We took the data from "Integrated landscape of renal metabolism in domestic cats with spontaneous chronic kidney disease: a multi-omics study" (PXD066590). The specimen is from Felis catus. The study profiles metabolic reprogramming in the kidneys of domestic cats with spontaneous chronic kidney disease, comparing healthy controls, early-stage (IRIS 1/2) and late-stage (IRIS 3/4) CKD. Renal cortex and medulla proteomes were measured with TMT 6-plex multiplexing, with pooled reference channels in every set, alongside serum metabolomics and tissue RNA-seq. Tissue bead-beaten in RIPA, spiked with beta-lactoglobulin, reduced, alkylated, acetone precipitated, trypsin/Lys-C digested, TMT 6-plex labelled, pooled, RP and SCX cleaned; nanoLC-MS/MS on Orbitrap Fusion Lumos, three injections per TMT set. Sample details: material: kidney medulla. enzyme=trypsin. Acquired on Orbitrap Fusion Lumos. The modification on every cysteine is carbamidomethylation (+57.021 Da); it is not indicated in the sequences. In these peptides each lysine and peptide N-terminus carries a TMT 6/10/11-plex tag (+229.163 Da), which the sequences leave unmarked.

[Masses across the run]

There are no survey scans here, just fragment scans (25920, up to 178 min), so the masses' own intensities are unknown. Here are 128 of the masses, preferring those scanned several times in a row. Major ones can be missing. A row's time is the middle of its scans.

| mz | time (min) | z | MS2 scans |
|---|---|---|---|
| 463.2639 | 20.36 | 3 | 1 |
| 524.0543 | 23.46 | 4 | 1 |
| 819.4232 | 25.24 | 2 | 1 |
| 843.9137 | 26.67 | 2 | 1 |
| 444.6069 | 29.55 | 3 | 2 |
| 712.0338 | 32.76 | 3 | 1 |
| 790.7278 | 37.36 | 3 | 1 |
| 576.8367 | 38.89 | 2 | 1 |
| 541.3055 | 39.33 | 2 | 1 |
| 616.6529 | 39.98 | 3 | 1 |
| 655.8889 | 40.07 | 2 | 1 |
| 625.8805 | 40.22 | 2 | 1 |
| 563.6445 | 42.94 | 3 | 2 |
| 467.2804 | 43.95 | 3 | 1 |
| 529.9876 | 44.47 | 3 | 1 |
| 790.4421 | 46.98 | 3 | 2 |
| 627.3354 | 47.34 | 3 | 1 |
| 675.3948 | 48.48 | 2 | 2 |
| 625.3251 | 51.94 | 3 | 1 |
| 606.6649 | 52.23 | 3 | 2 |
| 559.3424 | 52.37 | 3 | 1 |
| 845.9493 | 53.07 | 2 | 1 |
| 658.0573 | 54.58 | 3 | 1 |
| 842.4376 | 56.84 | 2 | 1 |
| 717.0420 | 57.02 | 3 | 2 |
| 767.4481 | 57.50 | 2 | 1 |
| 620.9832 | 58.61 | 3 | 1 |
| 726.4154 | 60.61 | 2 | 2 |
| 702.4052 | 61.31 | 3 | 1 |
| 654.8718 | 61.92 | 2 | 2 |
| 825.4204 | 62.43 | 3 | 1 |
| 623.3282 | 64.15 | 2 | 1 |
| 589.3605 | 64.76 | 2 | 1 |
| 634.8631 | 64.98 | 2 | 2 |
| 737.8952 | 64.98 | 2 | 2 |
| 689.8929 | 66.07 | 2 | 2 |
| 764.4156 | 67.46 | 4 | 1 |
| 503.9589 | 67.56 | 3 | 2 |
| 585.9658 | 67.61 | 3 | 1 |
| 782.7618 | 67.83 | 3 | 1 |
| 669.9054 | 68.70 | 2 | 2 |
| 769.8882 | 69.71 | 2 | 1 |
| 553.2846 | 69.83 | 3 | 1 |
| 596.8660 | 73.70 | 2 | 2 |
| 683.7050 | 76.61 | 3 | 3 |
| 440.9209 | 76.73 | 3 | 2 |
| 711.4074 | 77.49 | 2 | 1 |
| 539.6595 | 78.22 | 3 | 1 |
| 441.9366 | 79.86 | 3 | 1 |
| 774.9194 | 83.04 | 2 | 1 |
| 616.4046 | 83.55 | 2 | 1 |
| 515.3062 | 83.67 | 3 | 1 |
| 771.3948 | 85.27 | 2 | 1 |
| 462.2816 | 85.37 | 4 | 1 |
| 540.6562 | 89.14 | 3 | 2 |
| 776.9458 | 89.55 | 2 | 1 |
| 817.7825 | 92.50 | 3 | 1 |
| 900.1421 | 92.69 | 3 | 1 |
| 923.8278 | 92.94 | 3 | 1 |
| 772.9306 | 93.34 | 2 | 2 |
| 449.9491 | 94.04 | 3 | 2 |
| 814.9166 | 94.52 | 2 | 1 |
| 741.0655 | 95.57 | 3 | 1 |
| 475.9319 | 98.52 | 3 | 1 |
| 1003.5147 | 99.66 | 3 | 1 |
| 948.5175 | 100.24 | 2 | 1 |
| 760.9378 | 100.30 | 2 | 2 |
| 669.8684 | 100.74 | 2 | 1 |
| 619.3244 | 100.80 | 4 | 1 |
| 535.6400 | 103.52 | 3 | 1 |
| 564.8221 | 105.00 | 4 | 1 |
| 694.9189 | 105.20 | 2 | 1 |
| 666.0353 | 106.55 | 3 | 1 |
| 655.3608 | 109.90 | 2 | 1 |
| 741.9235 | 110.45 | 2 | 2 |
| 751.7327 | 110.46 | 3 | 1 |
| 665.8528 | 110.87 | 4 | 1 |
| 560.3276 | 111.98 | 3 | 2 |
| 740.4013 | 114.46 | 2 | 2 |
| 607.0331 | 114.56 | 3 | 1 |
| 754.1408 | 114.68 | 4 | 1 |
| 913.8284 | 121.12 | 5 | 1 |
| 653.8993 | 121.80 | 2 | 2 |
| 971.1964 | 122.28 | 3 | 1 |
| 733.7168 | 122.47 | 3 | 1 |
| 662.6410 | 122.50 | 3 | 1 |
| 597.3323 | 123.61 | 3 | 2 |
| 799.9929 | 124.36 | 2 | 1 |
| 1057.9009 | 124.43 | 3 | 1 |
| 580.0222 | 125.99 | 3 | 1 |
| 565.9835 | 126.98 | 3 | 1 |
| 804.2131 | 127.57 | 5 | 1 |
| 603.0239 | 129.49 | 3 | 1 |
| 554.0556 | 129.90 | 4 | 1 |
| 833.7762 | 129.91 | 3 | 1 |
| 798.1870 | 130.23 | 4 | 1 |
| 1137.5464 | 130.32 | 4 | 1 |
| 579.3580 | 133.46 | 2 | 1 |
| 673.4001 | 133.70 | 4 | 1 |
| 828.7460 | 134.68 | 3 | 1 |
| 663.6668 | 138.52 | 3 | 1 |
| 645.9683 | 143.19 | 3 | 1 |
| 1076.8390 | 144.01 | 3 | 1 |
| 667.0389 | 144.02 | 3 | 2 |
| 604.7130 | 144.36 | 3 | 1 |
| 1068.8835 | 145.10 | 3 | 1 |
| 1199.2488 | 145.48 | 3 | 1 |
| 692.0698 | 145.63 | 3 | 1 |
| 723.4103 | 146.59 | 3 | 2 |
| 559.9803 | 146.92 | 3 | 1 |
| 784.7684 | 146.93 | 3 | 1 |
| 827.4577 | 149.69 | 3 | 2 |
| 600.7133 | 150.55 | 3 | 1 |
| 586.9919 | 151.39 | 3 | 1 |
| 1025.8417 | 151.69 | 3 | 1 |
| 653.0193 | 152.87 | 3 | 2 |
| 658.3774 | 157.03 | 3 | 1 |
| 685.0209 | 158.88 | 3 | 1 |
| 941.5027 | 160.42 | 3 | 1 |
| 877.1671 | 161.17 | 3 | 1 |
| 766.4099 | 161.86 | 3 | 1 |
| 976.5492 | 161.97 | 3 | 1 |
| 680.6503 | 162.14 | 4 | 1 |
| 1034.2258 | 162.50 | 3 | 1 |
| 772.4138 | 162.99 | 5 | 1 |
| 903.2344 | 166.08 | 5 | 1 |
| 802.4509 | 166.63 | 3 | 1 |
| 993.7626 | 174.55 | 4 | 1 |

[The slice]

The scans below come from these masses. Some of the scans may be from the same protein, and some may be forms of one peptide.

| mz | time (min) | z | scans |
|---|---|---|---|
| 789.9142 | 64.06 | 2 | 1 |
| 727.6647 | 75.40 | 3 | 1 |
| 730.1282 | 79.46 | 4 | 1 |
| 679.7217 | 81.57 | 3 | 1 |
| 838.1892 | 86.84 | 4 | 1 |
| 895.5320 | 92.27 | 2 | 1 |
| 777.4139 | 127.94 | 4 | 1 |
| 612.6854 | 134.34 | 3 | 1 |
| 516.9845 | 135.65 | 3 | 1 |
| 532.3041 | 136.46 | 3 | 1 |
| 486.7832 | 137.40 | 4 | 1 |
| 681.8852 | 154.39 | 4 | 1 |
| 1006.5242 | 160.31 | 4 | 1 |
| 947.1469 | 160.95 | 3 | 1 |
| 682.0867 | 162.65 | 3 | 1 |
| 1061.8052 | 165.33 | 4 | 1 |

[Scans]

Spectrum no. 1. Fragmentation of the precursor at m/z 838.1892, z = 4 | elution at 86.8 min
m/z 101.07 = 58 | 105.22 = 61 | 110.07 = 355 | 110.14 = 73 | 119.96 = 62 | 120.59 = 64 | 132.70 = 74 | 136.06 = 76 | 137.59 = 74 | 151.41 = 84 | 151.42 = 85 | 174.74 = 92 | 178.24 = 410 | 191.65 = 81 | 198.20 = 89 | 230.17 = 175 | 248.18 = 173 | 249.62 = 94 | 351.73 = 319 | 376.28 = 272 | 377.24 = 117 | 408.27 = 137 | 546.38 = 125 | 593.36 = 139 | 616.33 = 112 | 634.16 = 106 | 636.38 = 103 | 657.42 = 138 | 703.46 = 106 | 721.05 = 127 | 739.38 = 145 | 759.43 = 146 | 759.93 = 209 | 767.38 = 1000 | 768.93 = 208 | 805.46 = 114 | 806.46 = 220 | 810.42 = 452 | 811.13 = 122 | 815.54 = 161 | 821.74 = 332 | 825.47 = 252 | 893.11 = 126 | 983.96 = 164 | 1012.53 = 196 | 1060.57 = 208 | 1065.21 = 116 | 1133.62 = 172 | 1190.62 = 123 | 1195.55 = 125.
Assigned peaks: 376.28: y1+ +K, 546.38: y3+ +GL, 351.73: b2++ +KD, 815.54: b3+ +L, 408.27: b3++, 636.38: b8++, 657.42: y4-NH3+, 759.43: b10-H2O++, 101.07: immonium Q, 110.07: immonium H, 230.17: intact tag, 759.93: b10-H2O++ iso1
ID: KDLPSQGSYTLMQDHEGDVDQGLK via the M+1 peak [high]

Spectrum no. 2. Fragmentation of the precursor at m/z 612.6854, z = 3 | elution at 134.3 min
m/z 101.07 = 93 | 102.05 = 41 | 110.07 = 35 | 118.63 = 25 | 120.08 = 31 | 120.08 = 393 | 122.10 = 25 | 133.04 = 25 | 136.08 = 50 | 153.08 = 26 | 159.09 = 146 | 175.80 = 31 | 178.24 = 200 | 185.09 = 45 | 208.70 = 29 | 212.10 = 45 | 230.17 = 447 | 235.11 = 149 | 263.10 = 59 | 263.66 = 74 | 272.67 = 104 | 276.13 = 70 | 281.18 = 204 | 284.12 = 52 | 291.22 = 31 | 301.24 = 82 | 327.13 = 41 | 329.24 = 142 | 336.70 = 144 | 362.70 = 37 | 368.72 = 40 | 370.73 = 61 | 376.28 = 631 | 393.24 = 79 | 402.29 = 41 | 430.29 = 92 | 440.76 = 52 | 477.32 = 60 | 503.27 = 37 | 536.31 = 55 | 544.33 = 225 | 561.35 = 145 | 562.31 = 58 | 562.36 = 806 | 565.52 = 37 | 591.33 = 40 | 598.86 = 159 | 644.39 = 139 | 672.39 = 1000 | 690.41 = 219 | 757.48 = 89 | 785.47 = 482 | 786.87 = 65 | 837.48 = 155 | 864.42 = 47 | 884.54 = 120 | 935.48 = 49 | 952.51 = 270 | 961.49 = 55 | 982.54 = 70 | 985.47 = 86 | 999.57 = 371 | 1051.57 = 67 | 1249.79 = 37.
Assigned peaks: 376.28: y1+ +K, 562.36: y2+ +W, 690.41: y3+ +Q, 837.48: y4+ +F, 952.51: y5+ +D, 1051.57: y6+ +V, 503.27: y10+++, 329.24: b1+ +V, 430.29: b2+ +T, 544.33: b3+ +N, 672.39: b4+ +Q, 785.47: b5+ +L, 884.54: b6+ +V, 999.57: b7+ +D, 935.48: y5-NH3+, 982.54: b7-NH3+, 301.24: a1+, 402.29: a2+, 644.39: a4+, 757.48: a5+, 235.11: int. DF-CO, 263.10: int. DF, 276.13: int. FQ, 101.07: immonium Q, 120.08: immonium F, 159.09: immonium W, 230.17: intact tag
ID: VTNQLVDFQWK [very high]

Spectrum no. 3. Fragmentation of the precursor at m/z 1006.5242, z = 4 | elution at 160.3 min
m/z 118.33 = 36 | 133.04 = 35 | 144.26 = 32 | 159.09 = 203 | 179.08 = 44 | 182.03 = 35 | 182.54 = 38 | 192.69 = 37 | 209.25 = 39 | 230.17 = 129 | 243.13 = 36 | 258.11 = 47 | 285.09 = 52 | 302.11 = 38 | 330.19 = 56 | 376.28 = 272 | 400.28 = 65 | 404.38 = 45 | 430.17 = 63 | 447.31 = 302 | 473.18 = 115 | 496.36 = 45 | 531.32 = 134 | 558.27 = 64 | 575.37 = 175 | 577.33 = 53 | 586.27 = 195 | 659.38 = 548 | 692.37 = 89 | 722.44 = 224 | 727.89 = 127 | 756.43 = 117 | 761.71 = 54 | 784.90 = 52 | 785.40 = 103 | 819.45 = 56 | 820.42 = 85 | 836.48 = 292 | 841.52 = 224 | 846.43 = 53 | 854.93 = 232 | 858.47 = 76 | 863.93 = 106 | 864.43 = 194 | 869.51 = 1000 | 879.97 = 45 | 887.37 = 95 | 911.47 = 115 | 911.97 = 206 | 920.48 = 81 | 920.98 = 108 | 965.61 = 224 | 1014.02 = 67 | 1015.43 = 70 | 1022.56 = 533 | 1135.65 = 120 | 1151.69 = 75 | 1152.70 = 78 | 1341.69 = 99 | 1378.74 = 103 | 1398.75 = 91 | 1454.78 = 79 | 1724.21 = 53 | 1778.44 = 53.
Assigned peaks: 965.61: y9+, 1151.69: y10+ +W, 1398.75: y12+ +SC, 858.47: b5+, 577.33: b8++ +PVV, 784.90: b12++, 820.42: b13++ +A, 863.93: b14++ +S, 920.48: b15++ +L, 1135.65: b8-H2O+, 854.93: b14-H2O++, 911.47: b15-H2O++, 911.97: b15-NH3++, 258.11: int. ADA, 133.04: immonium C(cam), 159.09: immonium W, 230.17: intact tag, 785.40: b12++ iso1, 864.43: b14++ iso1, 1152.70: y10+ iso1
ID: YNITHPVVNDADASLWQELEVSCWPTLVILGPR via the M+1 peak [high]

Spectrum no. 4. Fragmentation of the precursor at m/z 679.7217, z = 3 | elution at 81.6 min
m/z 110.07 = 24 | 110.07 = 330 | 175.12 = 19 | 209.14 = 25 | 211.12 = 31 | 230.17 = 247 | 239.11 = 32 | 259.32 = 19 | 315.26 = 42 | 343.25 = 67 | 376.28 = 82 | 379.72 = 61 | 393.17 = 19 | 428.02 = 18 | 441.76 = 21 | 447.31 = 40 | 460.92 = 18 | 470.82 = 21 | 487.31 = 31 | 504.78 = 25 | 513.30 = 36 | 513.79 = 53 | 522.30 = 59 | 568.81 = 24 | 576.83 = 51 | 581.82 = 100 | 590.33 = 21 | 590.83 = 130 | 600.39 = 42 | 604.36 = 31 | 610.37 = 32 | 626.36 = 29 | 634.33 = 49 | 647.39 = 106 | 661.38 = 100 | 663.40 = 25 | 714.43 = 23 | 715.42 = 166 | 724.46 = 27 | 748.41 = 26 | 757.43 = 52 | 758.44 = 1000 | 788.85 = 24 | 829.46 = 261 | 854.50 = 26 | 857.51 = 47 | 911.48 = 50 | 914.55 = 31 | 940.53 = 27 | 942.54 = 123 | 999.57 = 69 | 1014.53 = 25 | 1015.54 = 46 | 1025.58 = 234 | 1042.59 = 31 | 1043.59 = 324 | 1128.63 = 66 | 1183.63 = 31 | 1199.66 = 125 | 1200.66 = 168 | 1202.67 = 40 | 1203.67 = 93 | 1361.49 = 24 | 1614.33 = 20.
Assigned peaks: 376.28: y1+ +K, 604.36: y4+ +GGN, 661.38: y5+ +G, 758.44: y6+ +P, 379.72: y6++, 857.51: y7+ +V, 343.25: b1+ +I, 487.31: b3+ +GS, 600.39: b4+ +L, 715.42: b5+ +D, 829.46: b6+ +N, 942.54: b7+ +I, 1043.59: b8+ +T, 590.83: b9++ +H, 1025.58: b8-H2O+, 581.82: b9-H2O++, 315.26: a1+, 914.55: a7+, 211.12: int. TH-CO, 239.11: int. TH, 110.07: immonium H, 230.17: intact tag
ID: IGSLDNITHVPGGGNK [very high]

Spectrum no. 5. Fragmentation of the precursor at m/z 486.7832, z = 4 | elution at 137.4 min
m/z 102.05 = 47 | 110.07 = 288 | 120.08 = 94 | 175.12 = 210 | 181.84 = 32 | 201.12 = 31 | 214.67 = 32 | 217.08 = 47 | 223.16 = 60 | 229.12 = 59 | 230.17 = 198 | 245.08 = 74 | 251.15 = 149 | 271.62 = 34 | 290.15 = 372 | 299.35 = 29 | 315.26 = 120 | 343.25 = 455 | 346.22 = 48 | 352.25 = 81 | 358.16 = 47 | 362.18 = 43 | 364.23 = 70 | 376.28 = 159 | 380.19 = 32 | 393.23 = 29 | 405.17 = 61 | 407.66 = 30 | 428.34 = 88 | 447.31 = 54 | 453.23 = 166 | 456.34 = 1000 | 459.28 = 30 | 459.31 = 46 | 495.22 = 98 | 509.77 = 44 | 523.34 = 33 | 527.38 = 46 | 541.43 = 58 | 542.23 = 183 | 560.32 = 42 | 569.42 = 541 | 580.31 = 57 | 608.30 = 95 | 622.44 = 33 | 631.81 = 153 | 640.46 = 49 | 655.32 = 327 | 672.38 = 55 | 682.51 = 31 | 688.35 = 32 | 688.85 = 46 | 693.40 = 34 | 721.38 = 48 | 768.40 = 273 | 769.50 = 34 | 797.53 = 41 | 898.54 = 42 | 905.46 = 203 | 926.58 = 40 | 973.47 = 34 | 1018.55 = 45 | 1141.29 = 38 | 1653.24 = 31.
Assigned peaks: 175.12: y1+ +R, 290.15: y2+ +D, 405.17: y3+ +D, 542.23: y4+ +H, 271.62: y4++, 655.32: y5+ +L, 768.40: y6+ +L, 905.46: y7+ +H, 453.23: y7++, 1018.55: y8+ +I, 509.77: y8++, 631.81: y10++ +DE, 688.35: y11++ +L, 343.25: b1+ +L, 456.34: b2+ +I, 569.42: b3+ +I, 682.51: b4+ +L, 797.53: b5+ +D, 926.58: b6+ +E, 315.26: a1+, 428.34: a2+, 541.43: a3+, 201.12: int. LD-CO, 217.08: int. DE-CO, 223.16: int. IH-CO, 229.12: int. LD, 245.08: int. DE, 251.15: int. IH, 358.16: int. LDE, 362.18: int. EIH-H2O, 364.23: int. IHL, 380.19: int. EIH, 495.22: int. DEIH, 102.05: immonium E, 110.07: immonium H, 230.17: intact tag, 688.85: y11++ iso1
ID: LIILDEIHLLHDDR [very high]

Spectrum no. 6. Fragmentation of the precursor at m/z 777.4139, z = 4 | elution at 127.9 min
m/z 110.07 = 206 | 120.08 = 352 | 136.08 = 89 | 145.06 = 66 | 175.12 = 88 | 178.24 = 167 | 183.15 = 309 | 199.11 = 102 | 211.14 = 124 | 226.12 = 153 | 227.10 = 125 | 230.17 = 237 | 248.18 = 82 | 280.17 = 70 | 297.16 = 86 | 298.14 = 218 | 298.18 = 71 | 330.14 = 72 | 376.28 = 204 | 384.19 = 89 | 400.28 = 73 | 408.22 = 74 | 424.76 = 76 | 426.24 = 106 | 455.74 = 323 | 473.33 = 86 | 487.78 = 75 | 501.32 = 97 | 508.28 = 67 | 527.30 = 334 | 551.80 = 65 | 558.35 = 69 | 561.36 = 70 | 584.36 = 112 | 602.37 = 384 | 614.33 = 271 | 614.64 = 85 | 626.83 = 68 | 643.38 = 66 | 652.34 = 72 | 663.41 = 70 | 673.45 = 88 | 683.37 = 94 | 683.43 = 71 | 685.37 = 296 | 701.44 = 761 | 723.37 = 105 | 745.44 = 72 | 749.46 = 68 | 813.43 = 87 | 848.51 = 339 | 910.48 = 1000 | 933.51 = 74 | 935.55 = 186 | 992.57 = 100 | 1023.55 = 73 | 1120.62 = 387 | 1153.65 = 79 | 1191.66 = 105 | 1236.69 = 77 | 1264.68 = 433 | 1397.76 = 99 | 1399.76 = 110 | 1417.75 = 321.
Assigned peaks: 175.12: y1+ +R, 527.30: y5+, 614.33: y6+ +S, 685.37: y7+ +A, 813.43: y8+ +Q, 910.48: y9+ +P, 455.74: y9++, 1120.62: y11+ +PL, 1191.66: y12+ +A, 1417.75: y14+ +PE, 400.28: b2+ +GL, 501.32: b3+ +T, 602.37: b4+ +T, 701.44: b5+ +V, 848.51: b6+ +F, 935.55: b7+ +S, 992.57: b8+ +G, 1264.68: b11+ +SGQ, 551.80: y11-H2O++, 652.34: y13-NH3++, 584.36: b4-H2O+, 683.43: b5-H2O+, 473.33: a3+, 673.45: a5+, 1236.69: a11+, 145.06: int. SG, 183.15: int. PI-CO, 199.11: int. PE-CO, 211.14: int. PI, 226.12: int. QP, 227.10: int. PE, 280.17: int. PIS-H2O, 297.16: int. PQA, 298.14: int. PEA, 298.18: int. PIS, 330.14: int. GSGQ, 384.19: int. PQAS, 426.24: int. QPIS, 508.28: int. PEAPL, 120.08: immonium F, 230.17: intact tag
ID: GLTTVFSGSGQPISQPEAPLPQASPAPSR [very high]

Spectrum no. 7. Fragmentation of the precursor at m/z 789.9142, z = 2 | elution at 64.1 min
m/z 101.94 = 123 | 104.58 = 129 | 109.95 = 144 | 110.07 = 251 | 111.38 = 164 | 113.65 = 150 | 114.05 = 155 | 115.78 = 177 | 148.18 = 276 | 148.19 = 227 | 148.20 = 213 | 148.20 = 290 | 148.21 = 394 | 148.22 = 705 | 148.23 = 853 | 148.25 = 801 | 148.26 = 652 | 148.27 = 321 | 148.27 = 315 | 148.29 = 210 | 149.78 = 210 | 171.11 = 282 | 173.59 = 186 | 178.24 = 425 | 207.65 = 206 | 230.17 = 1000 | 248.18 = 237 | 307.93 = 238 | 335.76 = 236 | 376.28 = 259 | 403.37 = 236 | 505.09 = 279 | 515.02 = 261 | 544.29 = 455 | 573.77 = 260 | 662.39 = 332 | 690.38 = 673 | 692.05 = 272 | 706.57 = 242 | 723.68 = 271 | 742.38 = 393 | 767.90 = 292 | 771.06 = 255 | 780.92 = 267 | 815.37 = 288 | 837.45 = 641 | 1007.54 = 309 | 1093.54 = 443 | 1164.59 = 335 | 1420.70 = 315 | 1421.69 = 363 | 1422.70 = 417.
Assigned peaks: 544.29: y6+, 742.38: y8+ +PT, 1093.54: y11+ +GFF, 1164.59: y12+ +A, 690.38: b5+, 837.45: b6+ +F, 662.39: a5+, 230.17: intact tag
ID: GQAGFFPTPGGASR [high]

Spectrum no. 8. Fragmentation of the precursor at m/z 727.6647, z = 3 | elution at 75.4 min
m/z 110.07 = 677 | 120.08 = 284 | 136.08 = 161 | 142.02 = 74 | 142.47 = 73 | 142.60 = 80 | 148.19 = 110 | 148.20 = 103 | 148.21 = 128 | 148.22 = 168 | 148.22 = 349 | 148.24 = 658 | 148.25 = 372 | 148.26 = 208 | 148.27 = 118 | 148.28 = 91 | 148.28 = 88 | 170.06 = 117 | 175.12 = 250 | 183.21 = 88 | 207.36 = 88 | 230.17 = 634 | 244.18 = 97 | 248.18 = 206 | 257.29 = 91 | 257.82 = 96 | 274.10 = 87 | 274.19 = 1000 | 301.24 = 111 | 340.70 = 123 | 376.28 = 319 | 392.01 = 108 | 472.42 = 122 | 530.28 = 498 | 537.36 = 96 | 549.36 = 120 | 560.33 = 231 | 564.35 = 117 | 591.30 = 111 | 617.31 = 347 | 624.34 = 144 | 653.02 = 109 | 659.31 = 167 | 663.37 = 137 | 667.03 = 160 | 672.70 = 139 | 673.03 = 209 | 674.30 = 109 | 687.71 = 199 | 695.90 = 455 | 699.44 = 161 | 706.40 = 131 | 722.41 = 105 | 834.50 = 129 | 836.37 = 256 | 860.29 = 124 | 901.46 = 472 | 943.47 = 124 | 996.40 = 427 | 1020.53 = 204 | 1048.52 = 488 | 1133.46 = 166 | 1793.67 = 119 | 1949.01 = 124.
Assigned peaks: 175.12: y1+ +R, 274.19: y2+ +V, 836.37: y6+, 996.40: y7+ +C, 1133.46: y8+ +H, 530.28: b3+ +NAN(+0.98), 617.31: b4+ +S, 901.46: b8+, 1048.52: b9+ +F, 1020.53: a9+, 274.10: int. AN(+0.98)S, 110.07: immonium H, 120.08: immonium F, 230.17: intact tag
ID: NAN(+0.98)SLGGGFHCWTCDVR [moderate]; N(+0.98)ANSLGGGFHCWTCDVR [very low]

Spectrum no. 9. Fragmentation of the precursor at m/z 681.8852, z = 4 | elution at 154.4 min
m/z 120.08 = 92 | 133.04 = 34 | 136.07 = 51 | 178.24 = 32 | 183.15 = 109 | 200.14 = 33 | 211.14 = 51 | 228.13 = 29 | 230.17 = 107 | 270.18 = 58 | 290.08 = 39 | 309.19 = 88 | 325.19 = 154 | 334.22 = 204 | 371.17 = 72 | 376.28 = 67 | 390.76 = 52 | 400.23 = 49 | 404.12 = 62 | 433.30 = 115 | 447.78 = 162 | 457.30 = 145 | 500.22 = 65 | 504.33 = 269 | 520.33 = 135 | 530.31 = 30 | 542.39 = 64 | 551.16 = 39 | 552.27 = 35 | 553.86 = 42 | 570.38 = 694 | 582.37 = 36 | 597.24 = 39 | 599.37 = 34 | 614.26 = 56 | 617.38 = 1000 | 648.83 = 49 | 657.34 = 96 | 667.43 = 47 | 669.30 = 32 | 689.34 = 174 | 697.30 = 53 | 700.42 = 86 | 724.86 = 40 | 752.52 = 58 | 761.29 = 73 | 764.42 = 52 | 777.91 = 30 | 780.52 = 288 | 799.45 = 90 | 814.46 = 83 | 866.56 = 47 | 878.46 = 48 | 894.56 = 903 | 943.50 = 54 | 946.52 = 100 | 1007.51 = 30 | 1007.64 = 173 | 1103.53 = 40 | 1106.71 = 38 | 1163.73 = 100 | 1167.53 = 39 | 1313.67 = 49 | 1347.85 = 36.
Assigned peaks: 376.28: y1+ +K, 433.30: y2+ +G, 520.33: y3+ +S, 617.38: y4+ +P, 309.19: y4++, 764.42: y5+ +M(+15.99), 878.46: y6+ +N, 1007.51: y7+ +E, 1167.53: y8+ +C, 689.34: y10++ +PL, 724.86: y11++ +A, 457.30: b2+ +LN, 570.38: b3+ +L, 667.43: b4+ +P, 780.52: b5+ +I, 894.56: b6+ +N, 1007.64: b7+ +I, 1106.71: b8+ +V, 1163.73: b9+ +G, 1347.85: b11+ +LA, 599.37: y4-H2O+, 700.42: y5-CH4SO+, 814.46: y6-CH4SO+, 943.50: y7-CH4SO+, 1103.53: y8-CH4SO+, 1313.67: y10-CH4SO+, 657.34: y10-CH4SO++, 542.39: a3+, 752.52: a5+, 866.56: a6+, 183.15: int. LP-CO, 200.14: int. NL-CO, 211.14: int. LP, 228.13: int. NL, 270.18: int. IVG, 290.08: int. CE, 325.19: int. NLP, 371.17: int. PLC, 404.12: int. CEN, 500.22: int. PLCE, 551.16: int. CENM(+15.99), 614.26: int. PLCEN, 761.29: int. PLCENM(+15.99), 133.04: immonium C(cam), 230.17: intact tag
ID: LNLPINIVGLAPLCENM(+15.99)PSGK [very high]

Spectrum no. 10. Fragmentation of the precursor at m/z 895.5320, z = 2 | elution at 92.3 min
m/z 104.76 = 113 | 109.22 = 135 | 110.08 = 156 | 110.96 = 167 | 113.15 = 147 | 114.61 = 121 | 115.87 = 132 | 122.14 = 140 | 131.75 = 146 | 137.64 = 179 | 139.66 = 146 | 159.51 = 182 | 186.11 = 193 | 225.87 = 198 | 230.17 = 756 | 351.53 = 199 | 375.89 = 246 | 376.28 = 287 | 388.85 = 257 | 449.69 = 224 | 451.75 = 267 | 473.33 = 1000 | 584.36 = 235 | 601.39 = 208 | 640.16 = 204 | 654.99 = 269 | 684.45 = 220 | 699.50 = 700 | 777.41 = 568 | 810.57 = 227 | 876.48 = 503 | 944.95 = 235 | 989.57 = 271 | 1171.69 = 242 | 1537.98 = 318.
Assigned peaks: 376.28: y1+ +K, 473.33: y2+ +P, 601.39: y3+ +Q, 777.41: b5+, 876.48: b6+ +V, 989.57: b7+ +L, 584.36: y3-NH3+, 230.17: intact tag
ID: FQNSAVLTVQPK [very high]

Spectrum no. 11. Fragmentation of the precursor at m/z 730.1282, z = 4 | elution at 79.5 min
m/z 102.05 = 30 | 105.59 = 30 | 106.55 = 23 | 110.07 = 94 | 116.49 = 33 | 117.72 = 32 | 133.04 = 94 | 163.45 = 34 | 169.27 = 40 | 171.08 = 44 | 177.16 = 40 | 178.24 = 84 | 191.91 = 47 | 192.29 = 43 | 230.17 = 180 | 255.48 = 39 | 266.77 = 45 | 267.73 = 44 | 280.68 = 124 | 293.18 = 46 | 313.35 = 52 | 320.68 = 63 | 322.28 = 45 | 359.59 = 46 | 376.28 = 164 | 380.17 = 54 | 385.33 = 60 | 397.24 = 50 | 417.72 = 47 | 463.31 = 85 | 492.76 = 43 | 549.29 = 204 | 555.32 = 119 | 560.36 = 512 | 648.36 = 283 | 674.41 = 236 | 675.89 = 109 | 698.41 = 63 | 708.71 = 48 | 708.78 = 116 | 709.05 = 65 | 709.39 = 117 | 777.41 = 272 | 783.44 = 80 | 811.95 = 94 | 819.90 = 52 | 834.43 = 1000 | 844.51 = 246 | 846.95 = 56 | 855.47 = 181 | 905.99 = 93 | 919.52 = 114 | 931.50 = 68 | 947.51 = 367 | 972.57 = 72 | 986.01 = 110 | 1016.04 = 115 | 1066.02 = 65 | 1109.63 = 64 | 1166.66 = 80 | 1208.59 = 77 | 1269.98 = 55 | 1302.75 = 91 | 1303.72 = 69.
Assigned peaks: 376.28: y1+ +K, 463.31: y2+ +S, 560.36: y3+ +P, 280.68: y3++, 674.41: y4+ +N, 844.51: y6+ +GI, 972.57: y7+ +Q, 1109.63: y8+ +H, 555.32: y8++, 1166.66: y9+ +G, 675.89: y11++ +AI, 783.44: y13++ +SQ, 811.95: y14++ +G, 855.47: y15++ +S, 905.99: y16++ +T, 986.01: y17++ +C, 549.29: b3+ +MST, 648.36: b4+ +V, 777.41: b5+ +E, 834.43: b6+ +G, 947.51: b7+ +I, 1208.59: b9+ +CT, 1066.02: b19++, 846.95: y15-NH3++, 919.52: a7+, 380.17: int. GHQG, 102.05: immonium E, 110.07: immonium H, 133.04: immonium C(cam), 230.17: intact tag
ID: MSTVEGICTSGSQAIGHQGINPSK [very high]

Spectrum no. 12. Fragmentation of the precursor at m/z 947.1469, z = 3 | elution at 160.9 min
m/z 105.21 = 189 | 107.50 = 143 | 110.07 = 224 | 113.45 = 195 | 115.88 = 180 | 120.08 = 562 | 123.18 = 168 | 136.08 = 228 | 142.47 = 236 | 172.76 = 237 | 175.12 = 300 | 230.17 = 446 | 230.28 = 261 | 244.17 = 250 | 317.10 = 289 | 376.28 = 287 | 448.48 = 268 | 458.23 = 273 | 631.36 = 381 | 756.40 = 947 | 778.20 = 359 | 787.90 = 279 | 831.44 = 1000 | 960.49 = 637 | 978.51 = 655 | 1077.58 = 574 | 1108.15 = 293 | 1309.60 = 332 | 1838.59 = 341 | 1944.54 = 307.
Assigned peaks: 175.12: y1+ +R, 756.40: y6+, 960.49: y8+ +GF, 631.36: b4+, 831.44: b6+ +AE, 978.51: b7+ +F, 1077.58: b8+ +V, 120.08: immonium F, 230.17: intact tag
ID: NSSLAEFVQNLSQTMGFPQDQIR [high]

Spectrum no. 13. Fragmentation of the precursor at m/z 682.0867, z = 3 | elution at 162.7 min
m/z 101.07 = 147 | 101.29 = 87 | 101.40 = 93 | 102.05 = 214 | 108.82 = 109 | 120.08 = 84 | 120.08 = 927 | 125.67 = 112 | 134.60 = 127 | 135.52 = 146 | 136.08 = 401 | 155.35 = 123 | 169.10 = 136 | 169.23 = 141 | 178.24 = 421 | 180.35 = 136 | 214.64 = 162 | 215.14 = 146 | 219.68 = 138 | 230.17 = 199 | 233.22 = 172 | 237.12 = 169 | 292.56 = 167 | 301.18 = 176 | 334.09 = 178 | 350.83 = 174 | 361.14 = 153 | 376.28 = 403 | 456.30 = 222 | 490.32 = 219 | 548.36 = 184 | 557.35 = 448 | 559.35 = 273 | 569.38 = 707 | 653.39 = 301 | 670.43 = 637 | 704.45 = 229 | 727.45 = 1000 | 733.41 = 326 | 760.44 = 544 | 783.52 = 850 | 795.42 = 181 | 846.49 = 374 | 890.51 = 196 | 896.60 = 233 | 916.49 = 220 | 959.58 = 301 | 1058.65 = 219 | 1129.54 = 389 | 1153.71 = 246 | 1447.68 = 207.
Assigned peaks: 376.28: y1+ +K, 548.36: y3+ +TA, 760.44: y5+ +PD, 490.32: b2+ +IF, 733.41: b4+ +NE, 846.49: b5+ +L, 959.58: b6+ +L, 1058.65: b7+ +V, 1153.71: b8-H2O+, 102.05: immonium E, 120.08: immonium F, 230.17: intact tag
ID: IFNELLVLLPDTAK [high]

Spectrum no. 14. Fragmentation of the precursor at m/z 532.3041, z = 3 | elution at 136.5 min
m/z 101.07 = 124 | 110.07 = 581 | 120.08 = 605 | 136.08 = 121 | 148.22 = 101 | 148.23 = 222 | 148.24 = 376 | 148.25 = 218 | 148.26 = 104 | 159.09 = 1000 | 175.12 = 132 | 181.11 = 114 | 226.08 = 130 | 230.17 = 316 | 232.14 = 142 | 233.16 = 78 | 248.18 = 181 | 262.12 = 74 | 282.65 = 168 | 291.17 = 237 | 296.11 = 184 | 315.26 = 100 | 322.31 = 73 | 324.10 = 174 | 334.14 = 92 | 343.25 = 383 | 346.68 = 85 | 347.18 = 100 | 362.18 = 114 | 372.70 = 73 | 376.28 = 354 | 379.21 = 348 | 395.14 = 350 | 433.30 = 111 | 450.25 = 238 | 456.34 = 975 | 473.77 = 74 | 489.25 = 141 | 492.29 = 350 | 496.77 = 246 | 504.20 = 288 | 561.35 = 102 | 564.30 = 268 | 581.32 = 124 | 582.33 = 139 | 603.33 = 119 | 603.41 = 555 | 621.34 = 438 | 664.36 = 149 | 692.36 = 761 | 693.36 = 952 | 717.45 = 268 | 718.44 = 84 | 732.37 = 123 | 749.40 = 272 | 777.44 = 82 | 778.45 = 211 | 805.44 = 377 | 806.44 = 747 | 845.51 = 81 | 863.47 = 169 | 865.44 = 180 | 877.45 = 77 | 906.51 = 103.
Assigned peaks: no assignments
ID: unknown

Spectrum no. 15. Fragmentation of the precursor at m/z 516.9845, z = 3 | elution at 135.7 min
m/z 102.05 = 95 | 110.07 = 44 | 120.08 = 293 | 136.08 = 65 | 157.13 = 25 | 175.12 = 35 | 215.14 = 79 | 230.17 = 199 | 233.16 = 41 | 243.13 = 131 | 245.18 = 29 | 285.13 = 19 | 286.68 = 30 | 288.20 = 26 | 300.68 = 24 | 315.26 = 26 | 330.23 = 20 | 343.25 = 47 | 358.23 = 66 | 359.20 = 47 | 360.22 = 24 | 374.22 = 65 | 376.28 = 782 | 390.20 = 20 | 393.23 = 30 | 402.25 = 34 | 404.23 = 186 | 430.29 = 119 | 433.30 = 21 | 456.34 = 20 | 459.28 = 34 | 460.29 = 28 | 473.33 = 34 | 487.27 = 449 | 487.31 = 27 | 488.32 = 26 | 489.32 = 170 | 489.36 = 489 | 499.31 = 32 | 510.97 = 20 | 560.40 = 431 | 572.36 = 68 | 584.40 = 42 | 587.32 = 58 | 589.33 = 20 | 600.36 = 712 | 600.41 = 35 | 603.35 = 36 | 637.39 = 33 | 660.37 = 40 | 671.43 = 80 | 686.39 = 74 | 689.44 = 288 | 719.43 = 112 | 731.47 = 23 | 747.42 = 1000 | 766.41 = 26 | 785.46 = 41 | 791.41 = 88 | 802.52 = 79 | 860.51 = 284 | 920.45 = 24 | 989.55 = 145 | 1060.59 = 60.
Assigned peaks: 376.28: y1+ +K, 489.36: y2+ +L, 245.18: y2++, 560.40: y3+ +A, 689.44: y4+ +E, 802.52: y5+ +L, 358.23: b1+ +Q, 487.27: b2+ +E, 600.36: b3+ +L, 747.42: b4+ +F, 860.51: b5+ +L, 989.55: b6+ +E, 1060.59: b7+ +A, 671.43: y4-H2O+, 330.23: a1+, 459.28: a2+, 572.36: a3+, 719.43: a4+, 215.14: int. EL-CO, 243.13: int. EL, 390.20: int. ELF, 102.05: immonium E, 120.08: immonium F, 230.17: intact tag
ID: QELFLEALK [very high]

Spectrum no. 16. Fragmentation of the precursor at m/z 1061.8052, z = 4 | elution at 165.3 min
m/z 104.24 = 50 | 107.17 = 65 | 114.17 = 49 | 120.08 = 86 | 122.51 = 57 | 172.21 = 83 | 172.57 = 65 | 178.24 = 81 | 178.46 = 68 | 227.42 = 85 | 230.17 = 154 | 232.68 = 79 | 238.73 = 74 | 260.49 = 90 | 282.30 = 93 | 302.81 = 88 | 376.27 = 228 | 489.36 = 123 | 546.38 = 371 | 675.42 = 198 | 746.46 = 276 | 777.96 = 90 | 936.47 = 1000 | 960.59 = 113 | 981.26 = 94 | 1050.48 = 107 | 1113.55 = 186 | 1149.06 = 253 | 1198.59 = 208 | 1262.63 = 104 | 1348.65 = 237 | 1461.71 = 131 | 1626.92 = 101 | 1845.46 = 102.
Assigned peaks: 376.27: y1+ +K, 489.36: y2+ +L, 546.38: y3+ +G, 675.42: y4+ +E, 746.46: y5+ +A, 960.59: y7+ +TL, 1050.48: b7+, 936.47: b11++, 1113.55: b14++ +PQE, 1149.06: b15++ +A, 1198.59: b16++ +V, 1262.63: b17++ +Q, 1348.65: b19++ +GD, 1461.71: b22-NH3++, 120.08: immonium F, 230.17: intact tag
ID: EMLMNSDMFWKPQEAVQGDVGSFVVTLAEGLK [high]

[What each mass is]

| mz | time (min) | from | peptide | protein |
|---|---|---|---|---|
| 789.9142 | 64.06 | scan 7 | GQAGFFPTPGGASR | EXOC8 |
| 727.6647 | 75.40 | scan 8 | NAN(+0.98)SLGGGFHCWTCDVR (site uncertain) | GATM |
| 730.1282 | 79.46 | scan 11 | MSTVEGICTSGSQAIGHQGINPSK | Complement C5 (A0ABI7X0N2) |
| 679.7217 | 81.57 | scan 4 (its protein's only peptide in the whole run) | IGSLDNITHVPGGGNK | MAPT (rests on one peptide) |
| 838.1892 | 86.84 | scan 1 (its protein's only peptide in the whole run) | KDLPSQGSYTLMQDHEGDVDQGLK via the M+1 peak | MAPT (rests on one peptide) |
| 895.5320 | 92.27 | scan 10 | FQNSAVLTVQPK | Complement C5 (A0ABI7X0N2) |
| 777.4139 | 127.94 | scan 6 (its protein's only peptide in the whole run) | GLTTVFSGSGQPISQPEAPLPQASPAPSR | ESPN (rests on one peptide) |
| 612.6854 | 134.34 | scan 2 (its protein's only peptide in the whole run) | VTNQLVDFQWK | COMMD6 (rests on one peptide) |
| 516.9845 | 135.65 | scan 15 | QELFLEALK | FCGRT |
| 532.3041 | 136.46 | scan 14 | unknown | - |
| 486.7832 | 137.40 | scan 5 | LIILDEIHLLHDDR | SNRNP200 |
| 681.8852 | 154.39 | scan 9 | LNLPINIVGLAPLCENM(+15.99)PSGK | LAP3 |
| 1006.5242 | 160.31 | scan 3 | YNITHPVVNDADASLWQELEVSCWPTLVILGPR via the M+1 peak | NHLRC2 |
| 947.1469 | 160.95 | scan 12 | NSSLAEFVQNLSQTMGFPQDQIR | USP7 |
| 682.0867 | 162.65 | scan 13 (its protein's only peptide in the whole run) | IFNELLVLLPDTAK | ZNF598 (rests on one peptide) |
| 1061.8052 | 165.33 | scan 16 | EMLMNSDMFWKPQEAVQGDVGSFVVTLAEGLK | ILVBL |

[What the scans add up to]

- Scans 1 and 4: 2 peptides of Microtubule-associated protein (MAPT, A0ABI7XG37). These scans cover residues 24-47 and 748-763 of its 835 residues.
- Scans 10 and 11: 2 peptides of Complement C5 (C5, A0ABI7X0N2). These scans cover residues 79-90 and 860-883 of its 1680 residues.